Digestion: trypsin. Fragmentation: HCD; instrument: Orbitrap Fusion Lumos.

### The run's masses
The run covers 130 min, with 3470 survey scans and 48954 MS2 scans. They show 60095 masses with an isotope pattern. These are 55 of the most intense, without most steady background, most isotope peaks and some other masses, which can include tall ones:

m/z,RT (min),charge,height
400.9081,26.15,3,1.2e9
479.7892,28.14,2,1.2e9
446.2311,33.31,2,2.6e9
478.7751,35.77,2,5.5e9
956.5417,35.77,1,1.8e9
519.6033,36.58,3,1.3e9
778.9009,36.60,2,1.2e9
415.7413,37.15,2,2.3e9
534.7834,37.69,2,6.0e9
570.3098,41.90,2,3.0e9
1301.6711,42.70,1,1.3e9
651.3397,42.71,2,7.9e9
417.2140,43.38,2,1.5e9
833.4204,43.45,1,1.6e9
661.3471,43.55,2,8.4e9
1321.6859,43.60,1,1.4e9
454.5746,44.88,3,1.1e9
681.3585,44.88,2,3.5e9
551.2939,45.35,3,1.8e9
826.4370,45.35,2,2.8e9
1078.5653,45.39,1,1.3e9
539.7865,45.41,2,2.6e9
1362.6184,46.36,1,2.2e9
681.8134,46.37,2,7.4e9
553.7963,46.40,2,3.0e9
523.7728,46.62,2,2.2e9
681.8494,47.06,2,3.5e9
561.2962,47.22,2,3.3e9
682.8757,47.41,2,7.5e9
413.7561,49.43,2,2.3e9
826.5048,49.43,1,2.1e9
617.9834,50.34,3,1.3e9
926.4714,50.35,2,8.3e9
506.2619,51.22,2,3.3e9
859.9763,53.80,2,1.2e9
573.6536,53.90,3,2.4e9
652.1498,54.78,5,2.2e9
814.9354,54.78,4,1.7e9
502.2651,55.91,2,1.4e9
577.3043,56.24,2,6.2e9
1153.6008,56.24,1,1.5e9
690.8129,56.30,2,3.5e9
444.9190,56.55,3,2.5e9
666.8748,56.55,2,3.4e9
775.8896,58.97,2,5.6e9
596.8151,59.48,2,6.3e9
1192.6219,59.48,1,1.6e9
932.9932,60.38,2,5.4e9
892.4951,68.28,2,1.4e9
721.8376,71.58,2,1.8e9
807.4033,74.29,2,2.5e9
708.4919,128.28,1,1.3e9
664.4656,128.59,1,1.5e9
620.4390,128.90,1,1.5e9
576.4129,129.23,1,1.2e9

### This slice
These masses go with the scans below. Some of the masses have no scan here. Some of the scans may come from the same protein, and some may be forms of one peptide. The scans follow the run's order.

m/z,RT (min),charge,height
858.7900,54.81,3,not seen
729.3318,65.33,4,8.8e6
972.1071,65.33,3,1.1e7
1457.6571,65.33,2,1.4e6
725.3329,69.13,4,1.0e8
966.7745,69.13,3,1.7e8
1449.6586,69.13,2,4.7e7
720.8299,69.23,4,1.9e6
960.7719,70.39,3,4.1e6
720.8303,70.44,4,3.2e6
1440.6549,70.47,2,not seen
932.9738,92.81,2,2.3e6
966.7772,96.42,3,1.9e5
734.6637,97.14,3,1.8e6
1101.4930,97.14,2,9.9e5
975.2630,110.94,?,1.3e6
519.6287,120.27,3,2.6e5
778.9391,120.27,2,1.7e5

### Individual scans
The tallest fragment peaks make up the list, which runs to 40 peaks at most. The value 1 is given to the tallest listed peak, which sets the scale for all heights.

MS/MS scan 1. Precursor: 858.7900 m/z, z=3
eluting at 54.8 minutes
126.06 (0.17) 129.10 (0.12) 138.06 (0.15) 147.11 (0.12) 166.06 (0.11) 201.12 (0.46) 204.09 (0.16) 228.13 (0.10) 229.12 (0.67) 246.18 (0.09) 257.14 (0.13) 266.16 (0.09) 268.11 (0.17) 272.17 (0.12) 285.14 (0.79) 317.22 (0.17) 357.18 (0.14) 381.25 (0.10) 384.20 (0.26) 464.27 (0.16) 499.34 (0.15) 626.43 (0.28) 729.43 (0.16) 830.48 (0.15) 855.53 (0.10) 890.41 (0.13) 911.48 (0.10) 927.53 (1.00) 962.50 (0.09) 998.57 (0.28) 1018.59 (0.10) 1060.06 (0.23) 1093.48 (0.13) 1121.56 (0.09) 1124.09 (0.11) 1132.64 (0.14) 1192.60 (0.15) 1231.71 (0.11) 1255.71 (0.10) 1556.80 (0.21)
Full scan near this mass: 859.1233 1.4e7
Peak labels: 927.53 is y8, 229.12 is b2, 201.12 is a2, 998.57 is y9, 1060.06 is y20 2+, 1556.80 is y15, 729.43 is y6, 464.27 is y8 2+, 830.48 is y7, 499.34 is y4, 357.18 is int(EVGA), 272.17 is y2, 1124.09 is y22 2+, 228.13 is int(VGA), 911.48 is y17 2+, 1255.71 is y12, 266.16 is int(HK)
Potential peptides:
#1 VEVGAPVTHKGDESGLAPTTEVKPR	99%

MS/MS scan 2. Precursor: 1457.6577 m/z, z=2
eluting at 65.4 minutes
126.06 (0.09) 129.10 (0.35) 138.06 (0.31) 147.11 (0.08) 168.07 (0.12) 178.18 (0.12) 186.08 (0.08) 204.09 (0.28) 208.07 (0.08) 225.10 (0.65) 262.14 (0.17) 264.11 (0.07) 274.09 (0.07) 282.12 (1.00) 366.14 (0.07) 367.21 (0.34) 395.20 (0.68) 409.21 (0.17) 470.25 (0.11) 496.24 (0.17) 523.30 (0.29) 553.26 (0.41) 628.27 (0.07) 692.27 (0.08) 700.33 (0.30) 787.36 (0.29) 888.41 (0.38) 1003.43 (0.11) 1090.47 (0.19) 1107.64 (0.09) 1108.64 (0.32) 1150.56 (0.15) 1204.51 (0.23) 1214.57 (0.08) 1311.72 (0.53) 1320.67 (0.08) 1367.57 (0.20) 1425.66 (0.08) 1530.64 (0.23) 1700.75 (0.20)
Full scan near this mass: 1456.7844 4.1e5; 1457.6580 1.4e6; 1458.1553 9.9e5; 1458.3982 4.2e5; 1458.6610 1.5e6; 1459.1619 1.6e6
Peak labels: 282.12 is b3, 395.20 is b4, 225.10 is b2, 553.26 is y5, 888.41 is y8, 129.10 is y1-H2O, 367.21 is a4, 700.33 is y6, 787.36 is y7, 523.30 is b5, 1204.51 is y11, 1530.64 is y13, 1700.75 is y15, 1367.57 is y12, 1090.47 is y10, 496.24 is y4, 262.14 is y2, 409.21 is y3, 1150.56 is b11-CH4SO, 1003.43 is y9, 1320.67 is b13-CH4SO, 1425.66 is precursor-CH4SO 2+, 1214.57 is b11, 692.27 is int(PM[Oxidation]AFND), 147.11 is y1, 264.11 is b3-H2O
Potential peptides:
#1 SHGLKPM[Oxidation]AFNDGIYYNSDTSFGSFDK	99%

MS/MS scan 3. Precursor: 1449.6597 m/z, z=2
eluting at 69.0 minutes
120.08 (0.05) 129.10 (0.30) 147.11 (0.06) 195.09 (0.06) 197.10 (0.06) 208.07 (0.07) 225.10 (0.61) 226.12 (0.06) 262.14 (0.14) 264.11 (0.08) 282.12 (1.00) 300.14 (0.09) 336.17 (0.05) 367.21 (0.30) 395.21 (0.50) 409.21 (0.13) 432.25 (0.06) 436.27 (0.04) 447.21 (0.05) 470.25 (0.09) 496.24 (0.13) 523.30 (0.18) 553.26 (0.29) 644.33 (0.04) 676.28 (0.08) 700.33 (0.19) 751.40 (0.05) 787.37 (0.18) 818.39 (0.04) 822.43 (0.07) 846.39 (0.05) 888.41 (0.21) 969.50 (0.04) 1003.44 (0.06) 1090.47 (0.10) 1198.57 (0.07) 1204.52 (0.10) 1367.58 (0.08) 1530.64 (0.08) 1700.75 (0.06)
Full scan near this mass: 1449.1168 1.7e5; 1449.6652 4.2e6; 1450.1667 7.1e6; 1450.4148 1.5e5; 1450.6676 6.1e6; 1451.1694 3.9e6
Against scan 2, the neutral mass is about 16.00 Da lighter. Shared peaks include scan 2's y7, y8, y9, y10, y11, y12, y13 and y15. Moved by the same mass: that scan's b11 to 1198.57.
Peak labels: 282.12 is b3, 225.10 is b2, 395.21 is b4, 129.10 is y1-H2O, 367.21 is a4, 553.26 is y5, 888.41 is y8, 700.33 is y6, 787.37 is y7, 523.30 is b5, 262.14 is y2, 496.24 is y4, 409.21 is y3, 1090.47 is y10, 1204.52 is y11, 300.14 is int(PMA), 1367.58 is y12, 1530.64 is y13, 264.11 is b3-H2O, 676.28 is int(PMAFND), 1198.57 is b11, 822.43 is b8, 195.09 is int(HG), 147.11 is y1, 1003.44 is y9, 1700.75 is y15, 197.10 is a2, 120.08 is immonium F, 751.40 is b7, 447.21 is int(PMAF), 969.50 is b9, 436.27 is int(HGLK)
Potential peptides:
#1 SHGLKPMAFNDGIYYNSDTSFGSFDK	99%

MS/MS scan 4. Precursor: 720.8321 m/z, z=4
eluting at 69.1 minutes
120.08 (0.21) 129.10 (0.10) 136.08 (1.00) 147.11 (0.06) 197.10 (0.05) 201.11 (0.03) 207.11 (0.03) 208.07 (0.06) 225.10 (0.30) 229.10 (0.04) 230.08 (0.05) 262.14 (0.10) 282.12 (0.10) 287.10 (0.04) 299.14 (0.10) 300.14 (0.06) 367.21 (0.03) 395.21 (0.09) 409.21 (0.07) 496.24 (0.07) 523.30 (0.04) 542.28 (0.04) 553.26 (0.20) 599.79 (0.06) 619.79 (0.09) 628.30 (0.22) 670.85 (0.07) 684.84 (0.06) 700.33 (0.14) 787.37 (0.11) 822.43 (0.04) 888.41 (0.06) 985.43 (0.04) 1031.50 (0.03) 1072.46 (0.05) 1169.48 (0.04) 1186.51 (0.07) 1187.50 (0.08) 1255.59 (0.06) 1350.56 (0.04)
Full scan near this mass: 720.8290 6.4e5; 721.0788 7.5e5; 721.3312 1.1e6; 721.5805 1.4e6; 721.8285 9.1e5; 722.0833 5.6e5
Compared with scan 3, this peptide measures about 18.01 Da lighter. Recurring here: that scan's y1, y2, y3, y4, y5, y6, y7 and y8. Moved by the same mass: that scan's y9 to 985.43, y10 to 1072.46, y11 to 1186.51.
Peak labels: 136.08 is immonium Y, 225.10 is b2, 628.30 is b12 2+, 120.08 is immonium F, 553.26 is y5, 700.33 is y6, 787.37 is y7, 129.10 is y1-H2O, 262.14 is y2, 282.12 is b3, 619.79 is b12-NH3 2+, 395.21 is b4, 496.24 is y4, 1186.51 is y11, 409.21 is y3, 684.84 is b13 2+, 1255.59 is b12, 888.41 is y8, 300.14 is int(PMA), 147.11 is y1, 599.79 is b11 2+, 230.08 is int(ND), 1072.46 is y10, 197.10 is a2, 523.30 is b5, 822.43 is b8, 542.28 is b10 2+, 287.10 is int(NDG), 229.10 is int(PM), 1169.48 is y11-NH3, 985.43 is y9, 201.11 is int(PM-CO), 367.21 is a4
Potential peptides:
#1 SHGLKPMAFNDGIYYNSD[Dehydrated]TSFGSFDK	80%
#2 SHGLKPMAFNDGIYYNS[Dehydrated]DTSFGSFDK	5%
The doubt is over which residue is modified.

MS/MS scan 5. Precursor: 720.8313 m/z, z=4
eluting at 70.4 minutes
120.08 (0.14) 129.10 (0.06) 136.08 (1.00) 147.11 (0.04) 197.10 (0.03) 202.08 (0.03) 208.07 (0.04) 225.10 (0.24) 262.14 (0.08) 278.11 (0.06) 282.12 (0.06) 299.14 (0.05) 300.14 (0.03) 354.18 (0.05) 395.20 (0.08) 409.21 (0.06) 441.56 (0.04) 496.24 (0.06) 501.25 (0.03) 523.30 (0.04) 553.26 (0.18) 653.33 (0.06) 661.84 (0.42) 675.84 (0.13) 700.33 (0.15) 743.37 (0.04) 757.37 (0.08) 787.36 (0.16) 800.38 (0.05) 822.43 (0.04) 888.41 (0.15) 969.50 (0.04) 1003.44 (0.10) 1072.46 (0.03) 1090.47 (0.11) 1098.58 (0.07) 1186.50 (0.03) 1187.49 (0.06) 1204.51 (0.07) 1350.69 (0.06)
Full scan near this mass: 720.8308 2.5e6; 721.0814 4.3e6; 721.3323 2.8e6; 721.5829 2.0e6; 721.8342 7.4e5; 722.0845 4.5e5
Compared with scan 3, this peptide measures about 18.01 Da lighter. Shared peaks include that scan's y4, y5, y6, y7, y8, y9, y10 and y11.
Peak labels: 136.08 is immonium Y, 225.10 is b2, 553.26 is y5, 787.36 is y7, 888.41 is y8, 700.33 is y6, 120.08 is immonium F, 675.84 is b13 2+, 1090.47 is y10, 1003.44 is y9, 262.14 is y2, 757.37 is b14 2+, 395.20 is b4, 1204.51 is y11, 409.21 is y3, 282.12 is b3, 129.10 is y1-H2O, 278.11 is int(YN), 1187.49 is y11-NH3, 496.24 is y4, 147.11 is y1, 822.43 is b8, 969.50 is b9, 523.30 is b5, 300.14 is int(PMA), 1186.50 is y11-H2O, 1072.46 is y10-H2O, 197.10 is a2, 202.08 is int(NS)
Potential peptides:
#1 SHGLKPMAFND[Dehydrated]GIYYNSDTSFGSFDK	85%

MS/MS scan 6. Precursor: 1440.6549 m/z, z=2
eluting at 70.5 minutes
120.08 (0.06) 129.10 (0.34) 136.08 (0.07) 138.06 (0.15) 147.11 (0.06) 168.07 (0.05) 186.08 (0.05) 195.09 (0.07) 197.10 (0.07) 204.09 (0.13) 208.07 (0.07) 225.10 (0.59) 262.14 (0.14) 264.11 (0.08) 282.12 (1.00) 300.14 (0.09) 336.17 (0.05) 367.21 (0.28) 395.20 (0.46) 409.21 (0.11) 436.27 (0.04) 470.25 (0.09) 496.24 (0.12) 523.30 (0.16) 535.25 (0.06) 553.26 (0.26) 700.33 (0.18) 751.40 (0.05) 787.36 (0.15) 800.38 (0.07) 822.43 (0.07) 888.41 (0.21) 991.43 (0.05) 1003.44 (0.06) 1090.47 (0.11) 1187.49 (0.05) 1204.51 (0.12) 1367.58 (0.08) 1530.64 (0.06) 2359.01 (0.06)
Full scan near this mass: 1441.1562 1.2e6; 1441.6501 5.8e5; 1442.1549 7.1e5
Same neutral mass as scan 5, in a different charge state and at about the same time. Shared peaks include scan 5's y4, y5, y6, y7, y8, y9, y10 and y11.
Peak labels: 282.12 is b3, 225.10 is b2, 395.20 is b4, 129.10 is y1-H2O, 367.21 is a4, 553.26 is y5, 888.41 is y8, 700.33 is y6, 523.30 is b5, 787.36 is y7, 262.14 is y2, 1204.51 is y11, 496.24 is y4, 1090.47 is y10, 409.21 is y3, 300.14 is int(PMA), 1367.58 is y12, 264.11 is b3-H2O, 195.09 is int(HG), 197.10 is a2, 822.43 is b8, 136.08 is immonium Y, 147.11 is y1, 120.08 is immonium F, 1003.44 is y9, 535.25 is y5-H2O, 1530.64 is y13, 1187.49 is y11-NH3, 751.40 is b7, 436.27 is int(HGLK)
Potential peptides:
#1 SHGLKPMAFND[Dehydrated]GIYYNSDTSFGSFDK	85%

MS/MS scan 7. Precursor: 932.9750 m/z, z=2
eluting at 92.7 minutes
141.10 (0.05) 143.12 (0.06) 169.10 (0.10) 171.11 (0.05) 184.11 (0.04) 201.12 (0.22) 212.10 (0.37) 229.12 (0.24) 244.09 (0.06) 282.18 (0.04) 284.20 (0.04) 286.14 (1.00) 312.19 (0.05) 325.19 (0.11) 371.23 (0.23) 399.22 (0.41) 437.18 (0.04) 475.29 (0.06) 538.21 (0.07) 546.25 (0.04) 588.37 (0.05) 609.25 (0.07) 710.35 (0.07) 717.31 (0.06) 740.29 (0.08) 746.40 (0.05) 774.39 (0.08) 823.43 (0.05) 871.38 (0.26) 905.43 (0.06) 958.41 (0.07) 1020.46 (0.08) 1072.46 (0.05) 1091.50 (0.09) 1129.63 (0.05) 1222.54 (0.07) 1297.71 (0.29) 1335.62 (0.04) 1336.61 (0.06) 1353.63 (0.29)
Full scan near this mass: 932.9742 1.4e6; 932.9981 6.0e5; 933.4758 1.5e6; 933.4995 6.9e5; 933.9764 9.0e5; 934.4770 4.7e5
Peak labels: 286.14 is b3, 399.22 is b4, 1353.63 is y13, 871.38 is y8, 229.12 is b2, 371.23 is a4, 201.12 is a2, 169.10 is int(PA), 538.21 is int(PGHMD), 958.41 is y9, 609.25 is int(PGHMDA), 143.12 is int(IG-CO), 717.31 is y6, 1336.61 is y13-NH3, 1072.46 is y10, 171.11 is int(IG), 141.10 is int(PA-CO), 1335.62 is y13-H2O, 282.18 is int(IPA), 284.20 is int(IGL)
Potential peptides:
#1 DIGLIPAINSPGHMDAML	90%

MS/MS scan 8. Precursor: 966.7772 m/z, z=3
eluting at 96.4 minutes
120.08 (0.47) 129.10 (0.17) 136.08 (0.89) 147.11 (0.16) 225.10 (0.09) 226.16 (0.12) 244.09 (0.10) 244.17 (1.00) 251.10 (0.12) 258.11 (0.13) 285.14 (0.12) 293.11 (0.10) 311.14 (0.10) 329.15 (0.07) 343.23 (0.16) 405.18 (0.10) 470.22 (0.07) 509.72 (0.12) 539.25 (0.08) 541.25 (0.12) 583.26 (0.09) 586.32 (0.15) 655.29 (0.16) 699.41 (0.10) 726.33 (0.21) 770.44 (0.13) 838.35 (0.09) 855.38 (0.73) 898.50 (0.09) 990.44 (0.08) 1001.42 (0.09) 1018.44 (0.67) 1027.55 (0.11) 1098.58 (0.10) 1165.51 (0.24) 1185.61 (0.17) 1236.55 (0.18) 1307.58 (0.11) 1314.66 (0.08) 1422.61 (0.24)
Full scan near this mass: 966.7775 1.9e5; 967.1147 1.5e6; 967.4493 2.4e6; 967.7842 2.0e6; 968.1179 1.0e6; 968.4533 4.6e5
Peak labels: 136.08 is immonium Y, 120.08 is immonium F, 1236.55 is b23-H2O 2+, 129.10 is y1-H2O, 147.11 is y1, 225.10 is b2
Potential peptides:
#1 SHGLKPMAFNDGIYYNSDTSFGSFDK	60%
Apparently also in the isolation window: HFANANAEYFAADYESAEQALNEVPK (3+), giving 244.17 is y2, 285.14 is b2, 343.23 is y3, 470.22 is b4, 541.25 is b5, 586.32 is y5, 655.29 is b6, 699.41 is y6, 726.33 is b7, 770.44 is y7, 855.38 is b8, 898.50 is y8, 1018.44 is b9, 1027.55 is y9, 1098.58 is y10, 1165.51 is b10, 1185.61 is y11, 1307.58 is b12, 1314.66 is y12, 1422.61 is b13

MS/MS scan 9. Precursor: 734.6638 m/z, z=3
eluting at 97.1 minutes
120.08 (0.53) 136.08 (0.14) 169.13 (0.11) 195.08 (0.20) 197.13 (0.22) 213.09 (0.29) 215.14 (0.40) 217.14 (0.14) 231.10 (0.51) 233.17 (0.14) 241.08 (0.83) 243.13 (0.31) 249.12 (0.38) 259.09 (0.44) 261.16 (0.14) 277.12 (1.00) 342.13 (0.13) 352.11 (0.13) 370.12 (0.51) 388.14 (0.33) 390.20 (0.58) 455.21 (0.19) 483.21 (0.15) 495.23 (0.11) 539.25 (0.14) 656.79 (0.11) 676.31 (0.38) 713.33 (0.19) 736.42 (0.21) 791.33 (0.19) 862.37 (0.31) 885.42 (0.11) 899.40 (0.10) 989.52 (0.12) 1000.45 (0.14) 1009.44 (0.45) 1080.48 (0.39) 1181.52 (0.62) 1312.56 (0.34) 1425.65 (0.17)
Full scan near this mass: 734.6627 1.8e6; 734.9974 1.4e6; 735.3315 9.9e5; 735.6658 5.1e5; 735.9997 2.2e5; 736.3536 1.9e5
Peak labels: 277.12 is int(FE), 241.08 is b2-H2O, 1181.52 is y10, 390.20 is int(EIF), 120.08 is immonium F, 231.10 is a2, 370.12 is b3-H2O, 1009.44 is y8, 259.09 is b2, 215.14 is int(EI-CO), 1080.48 is y9, 249.12 is int(FE-CO), 676.31 is y5, 1312.56 is y11, 388.14 is b3, 243.13 is int(EI), 862.37 is y7, 713.33 is y12 2+, 791.33 is y6, 1425.65 is y12, 483.21 is b4-H2O, 136.08 is immonium Y, 233.17 is int(IF-CO), 539.25 is y4, 261.16 is int(IF), 656.79 is y11 2+, 495.23 is int(DHNK)
Potential peptides:
#1 EEEIFELMTAFADHNKDY	99%

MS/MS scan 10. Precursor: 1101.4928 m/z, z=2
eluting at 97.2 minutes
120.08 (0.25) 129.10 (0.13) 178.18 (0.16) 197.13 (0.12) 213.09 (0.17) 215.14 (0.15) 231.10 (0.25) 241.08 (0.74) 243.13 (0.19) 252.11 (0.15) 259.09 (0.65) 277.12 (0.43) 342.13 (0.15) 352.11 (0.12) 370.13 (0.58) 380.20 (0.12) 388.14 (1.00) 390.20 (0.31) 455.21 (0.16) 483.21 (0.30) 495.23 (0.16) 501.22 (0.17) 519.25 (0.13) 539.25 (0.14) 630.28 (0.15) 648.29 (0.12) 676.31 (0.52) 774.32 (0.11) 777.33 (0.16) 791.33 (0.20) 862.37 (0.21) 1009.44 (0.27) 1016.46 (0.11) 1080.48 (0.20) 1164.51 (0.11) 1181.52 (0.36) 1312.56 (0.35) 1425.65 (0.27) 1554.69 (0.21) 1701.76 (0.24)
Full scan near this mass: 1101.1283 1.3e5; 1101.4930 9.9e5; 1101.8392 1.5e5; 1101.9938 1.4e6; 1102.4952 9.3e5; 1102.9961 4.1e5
The same neutral mass as scan 9, at another charge and at about the same time. The peaks in common include that scan's y5, y6, y7, y8, y9, y10, y11 and y12.
Peak labels: 388.14 is b3, 241.08 is b2-H2O, 259.09 is b2, 370.13 is b3-H2O, 676.31 is y5, 277.12 is int(FE), 1181.52 is y10, 1312.56 is y11, 390.20 is int(EIF), 483.21 is b4-H2O, 1009.44 is y8, 1425.65 is y12, 120.08 is immonium F, 231.10 is a2, 1701.76 is y14, 862.37 is y7, 1554.69 is y13, 791.33 is y6, 1080.48 is y9, 243.13 is int(EI), 501.22 is b4, 495.23 is int(DHNK), 777.33 is b6, 252.11 is int(HN), 630.28 is b5-H2O, 215.14 is int(EI-CO), 539.25 is y4, 519.25 is int(EEIF), 380.20 is int(HNK), 648.29 is b5, 1164.51 is y10-NH3
Potential peptides:
#1 EEEIFELMTAFADHNKDY	99%

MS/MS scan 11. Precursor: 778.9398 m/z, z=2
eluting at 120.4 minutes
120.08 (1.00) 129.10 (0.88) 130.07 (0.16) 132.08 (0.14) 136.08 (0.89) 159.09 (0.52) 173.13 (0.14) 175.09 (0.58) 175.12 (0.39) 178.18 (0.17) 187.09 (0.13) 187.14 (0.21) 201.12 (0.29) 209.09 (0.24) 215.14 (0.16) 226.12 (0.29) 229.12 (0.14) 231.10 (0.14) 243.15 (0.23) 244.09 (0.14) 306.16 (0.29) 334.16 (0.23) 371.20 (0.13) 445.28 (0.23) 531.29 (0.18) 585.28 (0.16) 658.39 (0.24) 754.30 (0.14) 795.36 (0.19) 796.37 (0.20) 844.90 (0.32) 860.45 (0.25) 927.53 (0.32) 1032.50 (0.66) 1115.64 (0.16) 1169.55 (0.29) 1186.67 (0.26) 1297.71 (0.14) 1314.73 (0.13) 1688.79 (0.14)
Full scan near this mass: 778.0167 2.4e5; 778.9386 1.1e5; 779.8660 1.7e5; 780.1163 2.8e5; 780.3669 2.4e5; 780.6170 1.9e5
Peak labels: 129.10 is y1-H2O, 226.12 is b2-NH3, 1186.67 is y11, 445.28 is y4, 243.15 is b2, 1115.64 is y10, 1297.71 is y12-NH3, 1314.73 is y12, 371.20 is b3
Potential peptides:
#1 NKQAELDTLVANLK	90%
Apparently also in the isolation window: FWEVISDEHGIDPTGTYHGDSDLQLER (4+), giving 175.12 is y1, 334.16 is b2, 658.39 is y5, 860.45 is y7, 1032.50 is y9, 1169.55 is y10, 1688.79 is y15

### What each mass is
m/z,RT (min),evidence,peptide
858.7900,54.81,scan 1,VEVGAPVTHKGDESGLAPTTEVKPR
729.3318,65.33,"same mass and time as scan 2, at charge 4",SHGLKPM[Oxidation]AFNDGIYYNSDTSFGSFDK
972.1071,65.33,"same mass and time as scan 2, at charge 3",SHGLKPM[Oxidation]AFNDGIYYNSDTSFGSFDK
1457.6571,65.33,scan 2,SHGLKPM[Oxidation]AFNDGIYYNSDTSFGSFDK
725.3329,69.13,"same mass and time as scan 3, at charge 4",SHGLKPMAFNDGIYYNSDTSFGSFDK
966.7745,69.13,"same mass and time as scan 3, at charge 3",SHGLKPMAFNDGIYYNSDTSFGSFDK
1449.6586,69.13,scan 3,SHGLKPMAFNDGIYYNSDTSFGSFDK
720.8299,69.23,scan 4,SHGLKPMAFNDGIYYNSD[Dehydrated]TSFGSFDK (site uncertain)
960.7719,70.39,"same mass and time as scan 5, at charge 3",SHGLKPMAFND[Dehydrated]GIYYNSDTSFGSFDK
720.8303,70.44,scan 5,SHGLKPMAFND[Dehydrated]GIYYNSDTSFGSFDK
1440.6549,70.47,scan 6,SHGLKPMAFND[Dehydrated]GIYYNSDTSFGSFDK
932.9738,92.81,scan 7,DIGLIPAINSPGHMDAML
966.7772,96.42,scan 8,SHGLKPMAFNDGIYYNSDTSFGSFDK (uncertain)
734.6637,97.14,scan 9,EEEIFELMTAFADHNKDY
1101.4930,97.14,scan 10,EEEIFELMTAFADHNKDY
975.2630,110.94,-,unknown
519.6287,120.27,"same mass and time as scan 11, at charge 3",NKQAELDTLVANLK
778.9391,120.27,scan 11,NKQAELDTLVANLK